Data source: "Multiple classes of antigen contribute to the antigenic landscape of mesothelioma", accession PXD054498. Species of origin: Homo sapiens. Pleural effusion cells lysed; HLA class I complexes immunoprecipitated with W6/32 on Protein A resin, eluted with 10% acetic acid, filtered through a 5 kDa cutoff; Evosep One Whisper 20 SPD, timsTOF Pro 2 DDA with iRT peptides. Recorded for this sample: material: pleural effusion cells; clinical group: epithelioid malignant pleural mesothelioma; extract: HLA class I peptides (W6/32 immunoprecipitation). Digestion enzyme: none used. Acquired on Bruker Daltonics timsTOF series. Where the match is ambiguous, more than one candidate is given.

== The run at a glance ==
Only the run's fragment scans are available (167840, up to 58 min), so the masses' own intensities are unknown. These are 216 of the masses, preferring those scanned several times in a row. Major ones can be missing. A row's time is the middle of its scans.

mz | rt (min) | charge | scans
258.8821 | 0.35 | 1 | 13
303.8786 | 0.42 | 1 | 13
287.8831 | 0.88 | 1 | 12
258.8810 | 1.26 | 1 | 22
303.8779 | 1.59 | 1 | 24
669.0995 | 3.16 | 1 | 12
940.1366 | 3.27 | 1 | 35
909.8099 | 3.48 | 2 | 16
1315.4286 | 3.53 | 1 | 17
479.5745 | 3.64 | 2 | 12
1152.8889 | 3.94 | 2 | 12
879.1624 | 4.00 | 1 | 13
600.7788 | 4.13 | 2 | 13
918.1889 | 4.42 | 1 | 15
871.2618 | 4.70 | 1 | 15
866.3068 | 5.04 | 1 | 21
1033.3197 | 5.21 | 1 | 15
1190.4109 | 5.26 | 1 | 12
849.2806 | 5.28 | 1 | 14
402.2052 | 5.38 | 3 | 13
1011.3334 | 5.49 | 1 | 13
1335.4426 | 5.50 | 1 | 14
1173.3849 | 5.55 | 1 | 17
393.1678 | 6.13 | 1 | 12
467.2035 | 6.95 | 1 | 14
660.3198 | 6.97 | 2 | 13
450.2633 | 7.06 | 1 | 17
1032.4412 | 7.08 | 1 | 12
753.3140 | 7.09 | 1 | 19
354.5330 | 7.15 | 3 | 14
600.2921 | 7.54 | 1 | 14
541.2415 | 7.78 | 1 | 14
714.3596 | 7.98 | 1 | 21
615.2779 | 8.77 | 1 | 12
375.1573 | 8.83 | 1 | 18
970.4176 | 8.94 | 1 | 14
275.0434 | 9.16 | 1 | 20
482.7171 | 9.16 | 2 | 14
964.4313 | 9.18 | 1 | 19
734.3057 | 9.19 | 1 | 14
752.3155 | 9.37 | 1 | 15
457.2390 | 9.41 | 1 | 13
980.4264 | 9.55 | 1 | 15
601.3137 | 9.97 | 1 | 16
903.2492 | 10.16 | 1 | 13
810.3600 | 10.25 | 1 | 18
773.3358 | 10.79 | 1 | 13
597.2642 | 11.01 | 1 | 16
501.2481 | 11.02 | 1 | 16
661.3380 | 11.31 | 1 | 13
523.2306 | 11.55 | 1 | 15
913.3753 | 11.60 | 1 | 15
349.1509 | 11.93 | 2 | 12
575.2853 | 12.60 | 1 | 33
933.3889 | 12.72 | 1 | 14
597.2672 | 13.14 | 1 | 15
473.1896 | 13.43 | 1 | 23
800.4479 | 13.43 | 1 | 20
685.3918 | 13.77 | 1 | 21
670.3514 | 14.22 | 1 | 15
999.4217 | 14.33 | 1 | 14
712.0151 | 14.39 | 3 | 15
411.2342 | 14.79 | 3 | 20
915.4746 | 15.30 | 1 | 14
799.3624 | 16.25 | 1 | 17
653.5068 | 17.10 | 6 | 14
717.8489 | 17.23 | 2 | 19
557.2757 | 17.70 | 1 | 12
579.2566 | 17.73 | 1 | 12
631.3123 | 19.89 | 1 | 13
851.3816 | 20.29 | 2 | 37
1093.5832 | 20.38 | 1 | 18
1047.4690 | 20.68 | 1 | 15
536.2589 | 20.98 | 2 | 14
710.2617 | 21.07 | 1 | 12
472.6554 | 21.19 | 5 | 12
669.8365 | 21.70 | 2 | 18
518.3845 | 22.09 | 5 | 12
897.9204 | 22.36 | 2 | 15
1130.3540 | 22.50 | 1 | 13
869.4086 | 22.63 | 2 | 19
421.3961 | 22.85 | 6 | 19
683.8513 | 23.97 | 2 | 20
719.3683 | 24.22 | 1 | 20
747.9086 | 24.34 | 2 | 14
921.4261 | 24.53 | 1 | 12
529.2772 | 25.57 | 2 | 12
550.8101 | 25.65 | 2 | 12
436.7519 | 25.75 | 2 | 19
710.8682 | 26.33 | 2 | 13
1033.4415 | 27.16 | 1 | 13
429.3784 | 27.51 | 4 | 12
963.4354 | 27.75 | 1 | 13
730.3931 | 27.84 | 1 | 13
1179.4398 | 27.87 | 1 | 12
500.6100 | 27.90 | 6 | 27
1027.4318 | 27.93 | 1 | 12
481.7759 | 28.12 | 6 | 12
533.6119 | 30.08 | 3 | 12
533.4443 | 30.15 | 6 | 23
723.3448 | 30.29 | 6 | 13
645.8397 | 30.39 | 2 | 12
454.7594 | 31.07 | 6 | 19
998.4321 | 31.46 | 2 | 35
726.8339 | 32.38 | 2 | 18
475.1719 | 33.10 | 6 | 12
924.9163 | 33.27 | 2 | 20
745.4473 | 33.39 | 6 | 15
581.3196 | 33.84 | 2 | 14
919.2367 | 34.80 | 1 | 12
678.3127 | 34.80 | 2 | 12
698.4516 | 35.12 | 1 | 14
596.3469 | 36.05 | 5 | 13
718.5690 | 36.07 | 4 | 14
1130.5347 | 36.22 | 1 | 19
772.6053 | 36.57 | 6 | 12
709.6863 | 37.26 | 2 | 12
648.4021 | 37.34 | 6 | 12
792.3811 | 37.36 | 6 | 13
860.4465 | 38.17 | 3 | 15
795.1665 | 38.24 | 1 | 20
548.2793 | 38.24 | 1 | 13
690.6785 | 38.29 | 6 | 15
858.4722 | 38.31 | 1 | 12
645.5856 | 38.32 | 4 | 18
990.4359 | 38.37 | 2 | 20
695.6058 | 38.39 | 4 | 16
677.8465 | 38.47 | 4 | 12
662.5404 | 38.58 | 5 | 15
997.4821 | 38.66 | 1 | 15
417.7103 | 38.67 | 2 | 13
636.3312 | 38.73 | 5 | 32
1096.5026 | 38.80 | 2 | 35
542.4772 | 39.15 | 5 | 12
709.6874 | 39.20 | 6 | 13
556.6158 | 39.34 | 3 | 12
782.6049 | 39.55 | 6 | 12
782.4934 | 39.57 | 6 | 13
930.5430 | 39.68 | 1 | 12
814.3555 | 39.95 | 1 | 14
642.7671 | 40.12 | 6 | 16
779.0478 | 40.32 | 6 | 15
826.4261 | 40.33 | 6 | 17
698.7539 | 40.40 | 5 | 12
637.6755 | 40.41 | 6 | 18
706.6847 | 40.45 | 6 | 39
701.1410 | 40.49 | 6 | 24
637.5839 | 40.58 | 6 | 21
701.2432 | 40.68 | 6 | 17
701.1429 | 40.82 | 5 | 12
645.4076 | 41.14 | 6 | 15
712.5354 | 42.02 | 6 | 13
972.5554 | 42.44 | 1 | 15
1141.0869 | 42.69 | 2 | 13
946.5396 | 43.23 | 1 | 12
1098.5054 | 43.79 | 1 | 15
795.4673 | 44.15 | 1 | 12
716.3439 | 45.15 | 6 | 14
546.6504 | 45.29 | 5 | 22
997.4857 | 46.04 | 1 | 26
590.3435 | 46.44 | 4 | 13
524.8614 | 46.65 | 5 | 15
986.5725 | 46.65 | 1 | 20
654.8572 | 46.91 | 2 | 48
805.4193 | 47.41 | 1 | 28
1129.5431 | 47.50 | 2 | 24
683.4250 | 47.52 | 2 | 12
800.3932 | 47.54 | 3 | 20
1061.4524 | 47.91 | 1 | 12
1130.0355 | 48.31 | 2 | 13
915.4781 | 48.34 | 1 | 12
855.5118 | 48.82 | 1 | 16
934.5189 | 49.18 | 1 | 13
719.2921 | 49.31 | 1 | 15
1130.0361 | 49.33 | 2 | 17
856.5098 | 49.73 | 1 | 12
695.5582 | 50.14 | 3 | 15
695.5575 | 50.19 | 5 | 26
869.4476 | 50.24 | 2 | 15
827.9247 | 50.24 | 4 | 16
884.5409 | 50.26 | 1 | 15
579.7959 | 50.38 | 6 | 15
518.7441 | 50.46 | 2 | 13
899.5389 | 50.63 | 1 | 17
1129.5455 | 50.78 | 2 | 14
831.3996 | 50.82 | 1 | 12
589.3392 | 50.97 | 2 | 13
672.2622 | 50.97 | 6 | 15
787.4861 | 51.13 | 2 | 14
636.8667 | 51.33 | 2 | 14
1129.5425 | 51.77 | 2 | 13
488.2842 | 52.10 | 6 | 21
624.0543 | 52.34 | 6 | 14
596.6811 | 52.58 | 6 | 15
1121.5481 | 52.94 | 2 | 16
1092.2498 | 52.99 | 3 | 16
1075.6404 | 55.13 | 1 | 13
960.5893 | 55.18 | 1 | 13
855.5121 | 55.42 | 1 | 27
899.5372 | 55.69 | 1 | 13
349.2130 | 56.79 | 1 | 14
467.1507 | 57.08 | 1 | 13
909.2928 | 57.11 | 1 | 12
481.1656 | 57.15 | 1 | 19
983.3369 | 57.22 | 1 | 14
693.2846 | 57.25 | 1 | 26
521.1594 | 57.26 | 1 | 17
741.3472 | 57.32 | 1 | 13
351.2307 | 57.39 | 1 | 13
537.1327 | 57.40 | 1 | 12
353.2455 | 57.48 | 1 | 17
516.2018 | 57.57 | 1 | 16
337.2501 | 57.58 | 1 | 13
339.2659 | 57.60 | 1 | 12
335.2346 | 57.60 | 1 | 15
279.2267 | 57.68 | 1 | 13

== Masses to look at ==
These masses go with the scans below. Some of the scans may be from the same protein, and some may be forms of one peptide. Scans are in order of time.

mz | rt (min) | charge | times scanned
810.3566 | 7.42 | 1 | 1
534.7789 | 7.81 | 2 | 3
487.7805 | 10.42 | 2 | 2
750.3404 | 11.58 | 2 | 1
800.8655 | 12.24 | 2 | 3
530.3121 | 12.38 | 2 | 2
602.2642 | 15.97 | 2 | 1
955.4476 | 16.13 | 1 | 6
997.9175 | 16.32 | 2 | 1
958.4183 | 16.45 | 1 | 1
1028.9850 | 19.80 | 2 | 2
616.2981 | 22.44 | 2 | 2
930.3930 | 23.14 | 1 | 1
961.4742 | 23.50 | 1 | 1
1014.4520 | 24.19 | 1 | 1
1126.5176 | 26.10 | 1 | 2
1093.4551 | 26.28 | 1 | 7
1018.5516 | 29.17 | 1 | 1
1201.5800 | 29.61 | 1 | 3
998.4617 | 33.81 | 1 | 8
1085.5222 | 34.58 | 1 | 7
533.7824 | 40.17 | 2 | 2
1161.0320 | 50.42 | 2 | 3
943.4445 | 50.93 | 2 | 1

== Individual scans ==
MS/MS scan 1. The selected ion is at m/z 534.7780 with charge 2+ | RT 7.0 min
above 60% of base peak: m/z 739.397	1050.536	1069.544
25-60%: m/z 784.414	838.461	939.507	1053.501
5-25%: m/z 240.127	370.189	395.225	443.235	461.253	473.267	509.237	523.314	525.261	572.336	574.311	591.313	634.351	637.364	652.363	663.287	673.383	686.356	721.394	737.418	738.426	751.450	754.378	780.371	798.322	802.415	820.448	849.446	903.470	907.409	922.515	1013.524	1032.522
Interpretation: ETVSEKKTF
Confidence: very strong, 99%
From: N-acetyltransferase ESCO2 (ESCO2, Q56NI9)
Assignments: 395.225: y3 | 443.235: b8-H2O^2 | 461.253: y8-H2O^2 | 473.267: internal SEKK | 523.314: y4 | 634.351: y5-H2O | 652.363: y5 | 721.394: y6-H2O | 739.397: y6 | 784.414: b7-H2O | 802.415: b7 | 820.448: y7-H2O | 838.461: y7 | 903.470: b8 | 939.507: y8

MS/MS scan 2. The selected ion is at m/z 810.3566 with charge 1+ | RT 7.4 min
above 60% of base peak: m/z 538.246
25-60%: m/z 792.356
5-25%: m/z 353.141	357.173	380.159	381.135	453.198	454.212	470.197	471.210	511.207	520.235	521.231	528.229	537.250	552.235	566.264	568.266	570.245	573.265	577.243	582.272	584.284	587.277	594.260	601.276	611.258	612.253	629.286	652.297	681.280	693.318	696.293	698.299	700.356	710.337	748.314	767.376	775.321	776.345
Interpretation: TGNPTGTY
Confidence: strong, 95%
From: Probable ATP-dependent RNA helicase DDX5 (DDX5, P17844)
Assignments: 353.141: b4-NH3 | 357.173: internal PTGT | 453.198: b5-H2O | 471.210: b5 | 511.207: b6-NH3 | 520.235: y5-H2O | 521.231: y5-H2O 13C | 528.229: b6 | 538.246: y5 | 611.258: b7-H2O | 612.253: b7-NH3 | 629.286: b7 | 652.297: y6 | 792.356: prec-H2O

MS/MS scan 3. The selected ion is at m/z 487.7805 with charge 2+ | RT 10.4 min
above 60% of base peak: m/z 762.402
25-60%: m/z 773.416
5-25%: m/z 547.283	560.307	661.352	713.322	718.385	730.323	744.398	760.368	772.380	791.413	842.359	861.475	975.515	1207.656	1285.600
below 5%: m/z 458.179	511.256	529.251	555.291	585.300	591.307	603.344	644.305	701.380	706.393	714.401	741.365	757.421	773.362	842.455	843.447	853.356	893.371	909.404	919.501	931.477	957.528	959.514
Interpretation: LVTLECLAL
Confidence: moderate, 70%
Alternatives: LVTTGGNLSI (very weak, 10%)
The evidence is split between these peptides.
From: Centrosome-associated protein CEP250 (CEP250, Q9BV73), if the peptide is right
Assignments for the leading candidate: 661.352: y6 | 744.398: y7-H2O | 762.402: y7 | 843.447: b8 | 861.475: y8

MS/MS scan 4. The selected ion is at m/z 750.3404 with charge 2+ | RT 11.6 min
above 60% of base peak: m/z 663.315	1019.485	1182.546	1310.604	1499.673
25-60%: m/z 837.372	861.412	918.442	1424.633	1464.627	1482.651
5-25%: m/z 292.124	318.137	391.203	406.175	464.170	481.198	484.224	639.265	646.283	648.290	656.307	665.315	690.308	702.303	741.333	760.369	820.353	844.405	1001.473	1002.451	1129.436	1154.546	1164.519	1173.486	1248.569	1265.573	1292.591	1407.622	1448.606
Interpretation: SFRTGNPTGTYQNG
Confidence: very strong, 99%
From: Probable ATP-dependent RNA helicase DDX5 (DDX5, P17844)
Assignments: 292.124: internal YQ | 318.137: y3 | 391.203: b3 | 464.170: y4-NH3 | 481.198: y4 | 639.265: y6 | 646.283: b6-NH3 | 648.290: internal PTGTYQ | 663.315: b6 | 741.333: prec-H2O^2 | 760.369: b7 | 820.353: y8-NH3 | 837.372: y8 | 844.405: b8-NH3 | 861.412: b8 | 918.442: b9 | 1001.473: b10-H2O | 1002.451: b10-NH3 | 1019.485: b10 | 1154.546: a11 | 1164.519: b11-H2O | 1182.546: b11 | 1248.569: y12-NH3 | 1265.573: y12 | 1292.591: b12-H2O | 1310.604: b12 | 1407.622: b13-NH3 | 1424.633: b13 | 1499.673: prec

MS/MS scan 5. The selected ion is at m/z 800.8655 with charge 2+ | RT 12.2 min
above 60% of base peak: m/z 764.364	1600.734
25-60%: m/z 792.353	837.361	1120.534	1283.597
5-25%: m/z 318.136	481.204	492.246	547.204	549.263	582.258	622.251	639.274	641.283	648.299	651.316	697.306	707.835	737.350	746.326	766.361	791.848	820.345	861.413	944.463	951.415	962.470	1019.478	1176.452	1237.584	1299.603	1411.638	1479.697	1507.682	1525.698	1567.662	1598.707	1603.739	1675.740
Relative to scan 4, the neutral mass is about 101.05 Da heavier. Recurring here: that scan's y3, y4, y6 and y8. Moved by the same mass: scan 4's b3 to 492.246 (b4 here), b6 to 764.364 (b7 here), b7 to 861.413 (b8 here), b8 to 962.470 (b9 here), b9 to 1019.478 (b10 here).
Interpretation: TSFRTGNPTGTYQNG
Confidence: very strong, 99%
From: Probable ATP-dependent RNA helicase DDX5 (DDX5, P17844)
Assignments: 318.136: y3 | 481.204: y4 | 492.246: b4 | 582.258: y5 | 622.251: y6-NH3 | 639.274: y6 | 648.299: internal PTGTYQ | 697.306: b13-H2O^2 | 764.364: b7 | 791.848: prec-H2O^2 | 792.353: prec-NH3^2 | 820.345: y8-NH3 | 837.361: y8 | 861.413: b8 | 944.463: b9-H2O | 951.415: y9 | 962.470: b9 | 1019.478: b10 | 1120.534: b11 | 1283.597: b12 | 1411.638: b13 | 1507.682: b14-H2O | 1525.698: b14 | 1600.734: prec

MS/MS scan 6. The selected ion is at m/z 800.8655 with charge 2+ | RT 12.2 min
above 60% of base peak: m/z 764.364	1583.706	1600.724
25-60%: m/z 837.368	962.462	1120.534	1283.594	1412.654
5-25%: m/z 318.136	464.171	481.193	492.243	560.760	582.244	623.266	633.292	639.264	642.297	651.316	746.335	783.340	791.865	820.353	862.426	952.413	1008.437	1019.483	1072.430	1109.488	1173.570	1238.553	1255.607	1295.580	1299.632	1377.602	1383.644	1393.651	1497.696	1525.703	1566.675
Same precursor as scan 5 and at about the same time. Recurring here: scan 5's b11, b12, b14, y3, y4, y5, y6 and y8.
Interpretation: TSFRTGNPTGTYQNG
Confidence: very strong, 99%
From: Probable ATP-dependent RNA helicase DDX5 (DDX5, P17844)
Assignments: 318.136: y3 | 464.171: y4-NH3 | 481.193: y4 | 492.243: b4 | 560.760: b11^2 | 582.244: y5 | 633.292: y12^2 | 639.264: y6 | 642.297: b12^2 | 746.335: b7-H2O | 764.364: b7 | 791.865: prec-H2O^2 | 820.353: y8-NH3 | 837.368: y8 | 962.462: b9 | 1008.437: y10 | 1019.483: b10 | 1109.488: y11 | 1120.534: b11 | 1255.607: a12 | 1283.594: b12 | 1393.651: b13-H2O | 1412.654: y13 | 1497.696: a14 | 1525.703: b14 | 1600.724: prec

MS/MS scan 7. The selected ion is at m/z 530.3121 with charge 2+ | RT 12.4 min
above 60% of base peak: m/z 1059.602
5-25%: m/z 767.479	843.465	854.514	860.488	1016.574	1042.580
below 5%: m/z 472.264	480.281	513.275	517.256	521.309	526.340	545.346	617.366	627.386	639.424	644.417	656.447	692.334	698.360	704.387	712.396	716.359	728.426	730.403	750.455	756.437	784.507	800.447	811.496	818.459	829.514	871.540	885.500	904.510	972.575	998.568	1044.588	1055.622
Interpretation: STSQLVLRR
Confidence: very strong, 99%
From: Phosphoinositide 3-kinase regulatory subunit 5 (PIK3R5, Q8WYR1)
Assignments: 517.256: b5 | 521.309: prec-H2O^2 | 526.340: y4-NH3 | 639.424: y5-NH3 | 656.447: y5 | 767.479: y6-NH3 | 784.507: y6 | 854.514: y7-NH3 | 871.540: y7 | 885.500: b8 | 972.575: y8 | 1059.602: prec

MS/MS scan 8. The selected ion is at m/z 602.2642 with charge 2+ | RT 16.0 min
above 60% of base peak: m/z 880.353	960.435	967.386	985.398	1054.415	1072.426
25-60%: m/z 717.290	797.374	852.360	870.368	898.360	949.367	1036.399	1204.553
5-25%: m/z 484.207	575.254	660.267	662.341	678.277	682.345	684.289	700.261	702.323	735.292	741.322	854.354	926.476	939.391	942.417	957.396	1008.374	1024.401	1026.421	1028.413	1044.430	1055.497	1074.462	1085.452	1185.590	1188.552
Interpretation: ENYDRGYSSL
Confidence: very strong, 99%
From: Probable ATP-dependent RNA helicase DDX5 (DDX5, P17844)
Assignments: 660.267: b5-H2O | 678.277: b5 | 682.345: y6 | 717.290: b6-H2O | 735.292: b6 | 797.374: y7 | 870.368: a7 | 880.353: b7-H2O | 898.360: b7 | 942.417: y8-H2O | 957.396: a8 | 960.435: y8 | 967.386: b8-H2O | 985.398: b8 | 1044.430: a9 | 1054.415: b9-H2O | 1072.426: b9 | 1074.462: y9

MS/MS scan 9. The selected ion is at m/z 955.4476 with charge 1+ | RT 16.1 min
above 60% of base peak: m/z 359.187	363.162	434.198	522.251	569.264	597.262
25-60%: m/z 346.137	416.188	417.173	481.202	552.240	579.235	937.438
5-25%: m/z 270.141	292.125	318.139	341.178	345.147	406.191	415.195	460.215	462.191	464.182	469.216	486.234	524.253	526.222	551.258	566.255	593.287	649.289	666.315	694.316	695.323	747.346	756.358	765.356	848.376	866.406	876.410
Interpretation: QAYAYPATA
Confidence: very strong, 99%
From: Probable ATP-dependent RNA helicase DDX5 (DDX5, P17844)
Assignments: 270.141: internal PAT | 341.178: y4-H2O | 359.187: y4 | 363.162: b3 | 416.188: b4-H2O | 417.173: b4-NH3 | 434.198: b4 | 522.251: y5 | 569.264: a5 | 593.287: y6 | 597.262: b5 | 666.315: a6 | 694.316: b6 | 747.346: b7-H2O | 756.358: y7 | 765.356: b7 | 848.376: b8-H2O | 866.406: b8 | 937.438: prec-H2O

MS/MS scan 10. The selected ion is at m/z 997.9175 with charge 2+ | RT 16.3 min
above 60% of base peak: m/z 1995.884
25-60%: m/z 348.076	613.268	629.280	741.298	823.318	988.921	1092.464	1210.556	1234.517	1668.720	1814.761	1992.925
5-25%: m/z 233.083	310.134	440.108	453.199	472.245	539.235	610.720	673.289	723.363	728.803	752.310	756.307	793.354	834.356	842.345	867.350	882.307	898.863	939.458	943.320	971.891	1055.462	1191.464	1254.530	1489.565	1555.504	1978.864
Interpretation: TGNPTGTYQNGYDSTQQY
Confidence: weak, 60%
From: Probable ATP-dependent RNA helicase DDX5 (DDX5, P17844), if the peptide is right
Assignments: 310.134: y2 | 453.199: b5-H2O | 539.235: y4 | 629.280: b7 | 741.298: y6 | 988.921: prec-H2O^2 | 1254.530: b12

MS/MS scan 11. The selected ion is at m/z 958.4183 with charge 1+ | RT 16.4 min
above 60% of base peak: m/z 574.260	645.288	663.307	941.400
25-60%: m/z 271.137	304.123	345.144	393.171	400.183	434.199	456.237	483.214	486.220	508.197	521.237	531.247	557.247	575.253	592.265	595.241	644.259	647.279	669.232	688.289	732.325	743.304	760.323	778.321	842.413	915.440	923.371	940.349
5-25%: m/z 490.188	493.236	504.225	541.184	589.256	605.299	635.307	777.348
Interpretation: NGVYSAANY
Confidence: very strong, 99%
From: Probable ATP-dependent RNA helicase DDX5 (DDX5, P17844)
Assignments: 271.137: b3 | 393.171: internal YSAA | 434.199: b4 | 493.236: a5 | 508.197: y5-NH3 | 521.237: b5 | 574.260: b6-H2O | 575.253: b6-NH3 | 592.265: b6 | 635.307: a7 | 645.288: b7-H2O | 663.307: b7 | 688.289: y6 | 760.323: b8-NH3 | 777.348: b8 | 941.400: prec-NH3

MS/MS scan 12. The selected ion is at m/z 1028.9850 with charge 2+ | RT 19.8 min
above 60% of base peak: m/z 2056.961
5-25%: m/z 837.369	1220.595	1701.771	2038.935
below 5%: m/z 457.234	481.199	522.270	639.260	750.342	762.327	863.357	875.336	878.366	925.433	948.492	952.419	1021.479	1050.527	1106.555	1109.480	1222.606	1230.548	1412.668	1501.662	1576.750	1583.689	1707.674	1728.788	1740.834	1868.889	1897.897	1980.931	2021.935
Relative to scan 5, this peptide measures about 456.24 Da heavier. Recurring here: scan 5's y4, y6 and y8. Shifted by that mass: scan 5's b4 to 948.492 (b9 here), b7 to 1220.595 (b12 here), b11 to 1576.750 (b16 here).
Interpretation: SAGIQTSFRTGNPTGTYQNG
Confidence: strong, 90%
From: Probable ATP-dependent RNA helicase DDX5 (DDX5, P17844)
Assignments: 457.234: b5 | 481.199: y4 | 639.260: y6 | 750.342: y14^2 | 837.369: y8 | 925.433: b18-H2O^2 | 948.492: b9 | 1106.555: b11 | 1109.480: y11 | 1220.595: b12 | 1412.668: y13 | 1576.750: b16 | 1583.689: y15-NH3 | 1728.788: y16 | 2056.961: prec

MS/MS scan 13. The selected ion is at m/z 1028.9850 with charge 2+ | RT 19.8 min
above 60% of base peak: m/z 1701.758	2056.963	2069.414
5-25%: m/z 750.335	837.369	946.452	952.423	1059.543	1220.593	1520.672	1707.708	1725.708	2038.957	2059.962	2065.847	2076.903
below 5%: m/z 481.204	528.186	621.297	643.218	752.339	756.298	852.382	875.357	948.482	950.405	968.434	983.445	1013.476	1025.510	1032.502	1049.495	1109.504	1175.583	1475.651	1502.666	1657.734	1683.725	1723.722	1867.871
The same precursor as scan 12 and at about the same time. Shared peaks include that scan's b9, b12, y4, y8, y11 and y14^2.
Interpretation: SAGIQTSFRTGNPTGTYQNG
Confidence: strong, 90%
From: Probable ATP-dependent RNA helicase DDX5 (DDX5, P17844)
Assignments: 481.204: y4 | 750.335: y14^2 | 837.369: y8 | 948.482: b9 | 1032.502: b10-NH3 | 1109.504: y11 | 1220.593: b12 | 1867.871: b18 | 2056.963: prec

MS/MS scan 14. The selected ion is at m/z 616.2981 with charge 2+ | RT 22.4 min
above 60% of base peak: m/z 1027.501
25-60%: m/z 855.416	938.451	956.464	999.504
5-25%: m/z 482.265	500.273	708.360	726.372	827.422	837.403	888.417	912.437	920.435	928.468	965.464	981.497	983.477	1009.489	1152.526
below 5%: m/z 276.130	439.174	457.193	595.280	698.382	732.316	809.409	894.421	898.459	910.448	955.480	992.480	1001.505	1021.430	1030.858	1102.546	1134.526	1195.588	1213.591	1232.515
Interpretation: ETIRPEETAW
Confidence: very strong, 99%
From: Protein PHTF2 (PHTF2, Q8N3S3)
Assignments: 276.130: y2 | 457.193: internal PEET | 482.265: b4-H2O | 698.382: a6 | 708.360: b6-H2O | 726.372: b6 | 732.316: y6 | 827.422: a7 | 837.403: b7-H2O | 855.416: b7 | 888.417: y7 | 928.468: a8 | 938.451: b8-H2O | 956.464: b8 | 999.504: a9 | 1001.505: y8 | 1009.489: b9-H2O | 1027.501: b9 | 1102.546: y9

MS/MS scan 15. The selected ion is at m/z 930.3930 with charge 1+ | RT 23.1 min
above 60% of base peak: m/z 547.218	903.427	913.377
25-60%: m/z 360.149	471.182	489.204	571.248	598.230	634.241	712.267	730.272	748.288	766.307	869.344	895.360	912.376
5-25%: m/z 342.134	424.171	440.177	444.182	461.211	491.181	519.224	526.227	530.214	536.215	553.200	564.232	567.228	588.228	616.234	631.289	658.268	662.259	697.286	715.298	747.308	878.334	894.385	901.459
Interpretation: TNGSFGSNF
Confidence: very strong, 99%
From: Probable ATP-dependent RNA helicase DDX5 (DDX5, P17844)
Assignments: 342.134: b4-H2O | 360.149: b4 | 424.171: y4 | 489.204: b5-H2O | 547.218: b6-NH3 | 564.232: b6 | 571.248: y5 | 634.241: b7-NH3 | 658.268: y6 | 697.286: y7-H2O | 715.298: y7 | 747.308: b8-H2O | 748.288: b8-NH3 | 912.376: prec-H2O | 913.377: prec-NH3

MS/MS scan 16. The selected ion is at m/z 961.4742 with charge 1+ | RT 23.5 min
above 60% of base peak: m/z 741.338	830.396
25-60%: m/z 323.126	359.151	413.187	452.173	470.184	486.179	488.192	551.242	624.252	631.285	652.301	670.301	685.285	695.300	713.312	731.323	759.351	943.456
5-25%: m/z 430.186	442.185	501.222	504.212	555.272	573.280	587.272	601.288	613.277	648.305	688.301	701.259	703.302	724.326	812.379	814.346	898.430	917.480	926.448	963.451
Interpretation: EQTEVTAAL
Confidence: very strong, 99%
From: Centrosome-associated protein CEP250 (CEP250, Q9BV73)
Assignments: 359.151: b3 | 470.184: b4-H2O | 488.192: b4 | 587.272: b5 | 670.301: b6-H2O | 688.301: b6 | 741.338: b7-H2O | 759.351: b7 | 812.379: b8-H2O | 830.396: b8 | 943.456: prec-H2O

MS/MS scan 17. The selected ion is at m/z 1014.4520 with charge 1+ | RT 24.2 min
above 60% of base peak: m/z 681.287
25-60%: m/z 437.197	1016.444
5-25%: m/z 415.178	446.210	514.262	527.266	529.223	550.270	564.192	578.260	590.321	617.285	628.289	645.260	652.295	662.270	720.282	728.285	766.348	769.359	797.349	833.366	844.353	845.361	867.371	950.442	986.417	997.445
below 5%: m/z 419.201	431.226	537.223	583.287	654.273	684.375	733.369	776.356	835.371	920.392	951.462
Interpretation: IGYPM(+15.99)PTGY
Confidence: very strong, 99%
From: Probable ATP-dependent RNA helicase DDX5 (DDX5, P17844)
Assignments: 431.226: b4 | 437.197: y4 | 514.262: b5-CH4SO | 550.270: a5 | 578.260: b5 | 617.285: y6-CH4SO | 681.287: y6 | 776.356: b7 | 833.366: b8 | 844.353: y7 | 950.442: prec-CH4SO | 997.445: prec-NH3

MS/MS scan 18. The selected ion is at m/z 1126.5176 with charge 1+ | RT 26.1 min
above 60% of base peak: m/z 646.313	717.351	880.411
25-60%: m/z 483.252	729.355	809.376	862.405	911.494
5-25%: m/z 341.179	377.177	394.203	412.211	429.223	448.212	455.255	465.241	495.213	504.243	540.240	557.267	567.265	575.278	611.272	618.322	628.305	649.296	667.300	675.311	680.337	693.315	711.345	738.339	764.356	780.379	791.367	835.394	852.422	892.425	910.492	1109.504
Interpretation: YAYPATAAAPM
Confidence: very strong, 99%
From: Probable ATP-dependent RNA helicase DDX5 (DDX5, P17844)
Assignments: 341.179: internal PATA | 412.211: internal PATAA | 483.252: internal PATAAA | 495.213: b4 | 649.296: b6-H2O | 667.300: b6 | 711.345: y8-H2O | 729.355: y8 | 738.339: b7 | 791.367: b8-H2O | 809.376: b8 | 852.422: a9 | 862.405: b9-H2O | 880.411: b9 | 892.425: y9

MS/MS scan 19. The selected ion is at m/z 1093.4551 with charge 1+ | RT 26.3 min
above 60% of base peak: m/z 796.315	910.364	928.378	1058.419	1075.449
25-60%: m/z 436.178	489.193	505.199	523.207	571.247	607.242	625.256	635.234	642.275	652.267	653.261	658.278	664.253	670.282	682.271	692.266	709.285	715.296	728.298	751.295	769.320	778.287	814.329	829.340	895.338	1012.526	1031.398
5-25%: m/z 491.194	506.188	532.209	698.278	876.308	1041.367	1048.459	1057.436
Compared with scan 15, the neutral mass is about 163.06 Da heavier. Recurring here: scan 15's y5, y6 and y7. Moved by the same mass: that scan's b4 to 523.207 (b5 here).
Interpretation: YTNGSFGSNF
Confidence: very strong, 99%
From: Probable ATP-dependent RNA helicase DDX5 (DDX5, P17844)
Assignments: 436.178: b4 | 505.199: b5-H2O | 506.188: b5-NH3 | 523.207: b5 | 571.247: y5 | 642.275: a6 | 652.267: b6-H2O | 658.278: y6 | 670.282: b6 | 698.278: y7-NH3 | 709.285: b7-H2O | 715.296: y7 | 796.315: b8-H2O | 814.329: b8 | 829.340: y8 | 910.364: b9-H2O | 928.378: b9 | 1075.449: prec-H2O

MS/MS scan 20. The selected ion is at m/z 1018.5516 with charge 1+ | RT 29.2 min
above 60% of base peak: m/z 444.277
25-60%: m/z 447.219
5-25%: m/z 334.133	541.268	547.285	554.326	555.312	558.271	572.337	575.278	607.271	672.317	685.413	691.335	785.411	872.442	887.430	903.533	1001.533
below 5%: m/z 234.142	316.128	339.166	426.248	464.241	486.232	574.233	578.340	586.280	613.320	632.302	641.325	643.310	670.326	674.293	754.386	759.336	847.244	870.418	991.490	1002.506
Interpretation: DAFLQPLSK
Confidence: very strong, 99%
From: DNA mismatch repair protein Mlh1 (MLH1, P40692)
Assignments: 234.142: y2 | 334.133: b3 | 444.277: y4 | 447.219: b4 | 547.285: a5 | 554.326: y5-H2O | 555.312: y5-NH3 | 572.337: y5 | 575.278: b5 | 672.317: b6 | 685.413: y6 | 785.411: b7 | 872.442: b8 | 903.533: y8 | 1001.533: prec-NH3

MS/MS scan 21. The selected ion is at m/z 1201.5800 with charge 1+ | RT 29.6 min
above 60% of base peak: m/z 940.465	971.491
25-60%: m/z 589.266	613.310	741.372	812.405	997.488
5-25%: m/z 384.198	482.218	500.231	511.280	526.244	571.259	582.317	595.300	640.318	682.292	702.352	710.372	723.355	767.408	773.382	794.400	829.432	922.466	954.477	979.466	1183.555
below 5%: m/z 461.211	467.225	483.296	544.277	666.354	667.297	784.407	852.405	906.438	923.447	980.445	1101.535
Interpretation: TEPTAIQAQGW
Confidence: very strong, 99%
From: Probable ATP-dependent RNA helicase DDX5 (DDX5, P17844)
Assignments: 461.211: y4 | 482.218: b5-H2O | 500.231: b5 | 511.280: internal PTAIQ | 582.317: internal PTAIQA | 589.266: y5 | 595.300: b6-H2O | 613.310: b6 | 702.352: y6 | 723.355: b7-H2O | 741.372: b7 | 773.382: y7 | 784.407: a8 | 794.400: b8-H2O | 812.405: b8 | 923.447: b9-NH3 | 940.465: b9 | 971.491: y9 | 997.488: b10 | 1183.555: prec-H2O

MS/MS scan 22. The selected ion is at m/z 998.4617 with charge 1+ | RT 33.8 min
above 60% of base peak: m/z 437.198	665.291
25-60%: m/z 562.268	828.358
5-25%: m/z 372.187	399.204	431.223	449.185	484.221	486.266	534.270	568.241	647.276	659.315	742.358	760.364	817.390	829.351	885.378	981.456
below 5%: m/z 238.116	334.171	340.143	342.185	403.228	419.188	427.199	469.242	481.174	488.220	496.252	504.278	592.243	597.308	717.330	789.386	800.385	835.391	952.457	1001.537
Compared with scan 17, the neutral mass is about 15.99 Da lighter. Recurring here: scan 17's b4 and y4. Moved by the same mass: scan 17's b5 to 562.268, b7 to 760.364, b8 to 817.390, y6 to 665.291, y7 to 828.358.
Interpretation: IGYPMPTGY
Confidence: very strong, 99%
From: Probable ATP-dependent RNA helicase DDX5 (DDX5, P17844)
Assignments: 334.171: b3 | 340.143: y3 | 403.228: a4 | 419.188: y4-H2O | 427.199: internal PMPT | 431.223: b4 | 437.198: y4 | 449.185: internal GYPM | 484.221: internal PMPTG | 534.270: a5 | 562.268: b5 | 568.241: y5 | 647.276: y6-H2O | 659.315: b6 | 665.291: y6 | 742.358: b7-H2O | 760.364: b7 | 789.386: a8 | 817.390: b8 | 828.358: y7 | 829.351: y7 13C | 885.378: y8 | 981.456: prec-NH3

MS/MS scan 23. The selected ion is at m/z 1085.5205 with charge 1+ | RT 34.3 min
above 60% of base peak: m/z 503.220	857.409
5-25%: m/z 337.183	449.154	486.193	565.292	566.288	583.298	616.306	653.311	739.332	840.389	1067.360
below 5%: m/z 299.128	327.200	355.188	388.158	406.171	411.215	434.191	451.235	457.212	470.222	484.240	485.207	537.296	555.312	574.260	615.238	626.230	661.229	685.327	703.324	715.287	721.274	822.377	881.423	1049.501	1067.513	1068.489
Interpretation: EVPGSIPNSW
Confidence: very strong, 99%
From: DNA mismatch repair protein Mlh1 (MLH1, P40692)
Assignments: 299.128: internal PNS | 388.158: y3-H2O | 406.171: y3 | 470.222: b5 | 485.207: y4-H2O | 503.220: y4 | 555.312: a6 | 565.292: b6-H2O | 566.288: internal PGSIPN | 583.298: b6 | 616.306: y5 | 685.327: y6-H2O | 703.324: y6 | 840.389: y8-NH3 | 857.409: y8 | 881.423: b9 | 1067.513: prec-H2O | 1068.489: prec-NH3

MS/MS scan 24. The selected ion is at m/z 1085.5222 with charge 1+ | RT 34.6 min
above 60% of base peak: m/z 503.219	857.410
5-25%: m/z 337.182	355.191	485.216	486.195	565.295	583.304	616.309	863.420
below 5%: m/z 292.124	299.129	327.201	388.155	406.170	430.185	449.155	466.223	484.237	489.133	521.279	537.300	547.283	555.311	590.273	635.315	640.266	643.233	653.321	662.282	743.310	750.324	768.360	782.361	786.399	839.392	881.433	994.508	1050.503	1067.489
The same precursor as scan 23 and at about the same time. The peaks in common include that scan's b6, b9, y3, y4, y5 and y8.
Interpretation: EVPGSIPNSW
Confidence: very strong, 99%
From: DNA mismatch repair protein Mlh1 (MLH1, P40692)
Assignments: 292.124: y2 | 299.129: internal PNS | 355.191: internal PGSI | 388.155: y3-H2O | 406.170: y3 | 485.216: y4-H2O | 503.219: y4 | 555.311: a6 | 565.295: b6-H2O | 583.304: b6 | 616.309: y5 | 839.392: y8-H2O | 857.410: y8 | 863.420: b9-H2O | 881.433: b9

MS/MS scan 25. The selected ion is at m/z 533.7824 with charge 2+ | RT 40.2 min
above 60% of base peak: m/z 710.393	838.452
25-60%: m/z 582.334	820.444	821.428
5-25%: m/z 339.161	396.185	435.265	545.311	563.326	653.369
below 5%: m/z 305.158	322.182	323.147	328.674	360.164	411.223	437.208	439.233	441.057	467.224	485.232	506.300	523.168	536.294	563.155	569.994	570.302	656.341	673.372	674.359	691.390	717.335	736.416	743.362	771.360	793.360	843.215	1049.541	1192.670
Interpretation: EVQGAFLRF
Confidence: very strong, 99%
From: DENN domain-containing protein 4B (DENND4B, O75064)
Assignments: 305.158: y2-NH3 | 322.182: y2 | 339.161: b3-H2O | 396.185: b4-H2O | 411.223: y7-NH3^2 | 435.265: y3 | 467.224: b5-H2O | 485.232: b5 | 582.334: y4 | 653.369: y5 | 710.393: y6 | 821.428: y7-NH3 | 838.452: y7

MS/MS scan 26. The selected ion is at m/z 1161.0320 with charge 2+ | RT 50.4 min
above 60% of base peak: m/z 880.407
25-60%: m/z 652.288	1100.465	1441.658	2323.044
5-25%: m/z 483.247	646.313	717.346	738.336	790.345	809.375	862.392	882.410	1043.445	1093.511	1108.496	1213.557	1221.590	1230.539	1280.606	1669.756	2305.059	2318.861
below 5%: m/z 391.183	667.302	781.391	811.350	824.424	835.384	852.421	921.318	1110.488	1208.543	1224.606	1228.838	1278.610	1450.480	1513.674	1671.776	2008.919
Relative to scan 18, this peptide measures about 1194.54 Da heavier. Recurring here: that scan's b6, b7, b8 and b9.
Interpretation: YAYPATAAAPMIGYPMPTGYSQ
Confidence: strong, 90%
From: Probable ATP-dependent RNA helicase DDX5 (DDX5, P17844)
Assignments: 483.247: internal PATAAA | 652.288: y6 | 667.302: b6 | 738.336: b7 | 781.391: a8 | 809.375: b8 | 852.421: a9 | 862.392: b9-H2O | 880.407: b9 | 1043.445: y9 | 1100.465: y10 | 1108.496: b11 | 1213.557: y11 | 1221.590: b12 | 1278.610: b13 | 1441.658: b14 | 1669.756: b16

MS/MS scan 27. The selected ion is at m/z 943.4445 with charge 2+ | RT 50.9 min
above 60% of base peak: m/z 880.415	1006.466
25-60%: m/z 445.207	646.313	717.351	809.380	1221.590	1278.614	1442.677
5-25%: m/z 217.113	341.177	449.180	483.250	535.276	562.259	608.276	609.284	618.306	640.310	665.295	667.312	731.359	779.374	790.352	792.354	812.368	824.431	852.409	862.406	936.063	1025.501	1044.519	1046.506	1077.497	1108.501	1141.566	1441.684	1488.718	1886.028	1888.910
Compared with scan 26, this peptide measures about 435.17 Da lighter. The peaks in common include that scan's b6, b8, b9, b11, b12, b13 and b14. Moved by the same mass: that scan's y6 to 217.113 (y2 here), y9 to 608.276 (y5 here), y10 to 665.295 (y6 here).
Interpretation: YAYPATAAAPMIGYPMPT
Confidence: very strong, 99%
From: Probable ATP-dependent RNA helicase DDX5 (DDX5, P17844)
Assignments: 217.113: y2 | 341.177: internal PATA | 445.207: y4 | 449.180: internal GYPM | 483.250: internal PATAAA | 562.259: internal PMIGY | 608.276: y5 | 665.295: y6 | 667.312: b6 | 809.380: b8 | 852.409: a9 | 862.406: b9-H2O | 880.415: b9 | 1006.466: y9 | 1077.497: y10 | 1108.501: b11 | 1221.590: b12 | 1278.614: b13 | 1441.684: b14 | 1442.677: b14 13C | 1488.718: y15

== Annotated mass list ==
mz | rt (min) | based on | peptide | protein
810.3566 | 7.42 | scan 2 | TGNPTGTY | DDX5
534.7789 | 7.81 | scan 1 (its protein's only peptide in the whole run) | ETVSEKKTF | ESCO2 (rests on one peptide)
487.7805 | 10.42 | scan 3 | LVTLECLAL (uncertain) | CEP250, if the peptide is right
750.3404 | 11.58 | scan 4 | SFRTGNPTGTYQNG | DDX5
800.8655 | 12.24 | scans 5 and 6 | TSFRTGNPTGTYQNG | DDX5
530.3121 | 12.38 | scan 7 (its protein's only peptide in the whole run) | STSQLVLRR | PIK3R5 (rests on one peptide)
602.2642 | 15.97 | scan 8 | ENYDRGYSSL | DDX5
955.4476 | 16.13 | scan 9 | QAYAYPATA | DDX5
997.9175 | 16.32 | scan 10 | TGNPTGTYQNGYDSTQQY (uncertain) | DDX5, if the peptide is right
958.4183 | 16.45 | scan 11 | NGVYSAANY | DDX5
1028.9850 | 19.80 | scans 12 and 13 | SAGIQTSFRTGNPTGTYQNG | DDX5
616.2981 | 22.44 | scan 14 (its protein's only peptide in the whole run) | ETIRPEETAW | PHTF2 (rests on one peptide)
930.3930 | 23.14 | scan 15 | TNGSFGSNF | DDX5
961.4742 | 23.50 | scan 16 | EQTEVTAAL | CEP250
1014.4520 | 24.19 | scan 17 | IGYPM(+15.99)PTGY | DDX5
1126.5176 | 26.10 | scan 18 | YAYPATAAAPM | DDX5
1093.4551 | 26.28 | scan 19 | YTNGSFGSNF | DDX5
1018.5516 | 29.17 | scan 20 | DAFLQPLSK | MLH1
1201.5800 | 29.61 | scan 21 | TEPTAIQAQGW | DDX5
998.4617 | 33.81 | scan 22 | IGYPMPTGY | DDX5
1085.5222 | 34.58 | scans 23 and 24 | EVPGSIPNSW | MLH1
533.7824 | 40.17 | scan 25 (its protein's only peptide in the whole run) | EVQGAFLRF | DENND4B (rests on one peptide)
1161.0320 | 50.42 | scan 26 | YAYPATAAAPMIGYPMPTGYSQ | DDX5
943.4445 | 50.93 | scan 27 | YAYPATAAAPMIGYPMPT | DDX5

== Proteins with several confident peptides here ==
- Scans 2, 4, 5, 6, 8, 9, 11, 12, 13, 15, 17, 18, 19, 21, 22, 26 and 27: 14 peptides of Probable ATP-dependent RNA helicase DDX5 (DDX5, P17844). These scans cover residues 115-125, 512-521, 532-549, 551-570 and 591-614 of its 614 residues. Scan 10 may belong here too.
- Scans 20, 23 and 24: 2 peptides of DNA mismatch repair protein Mlh1 (MLH1, P40692). These scans cover residues 394-402 and 703-712 of its 756 residues.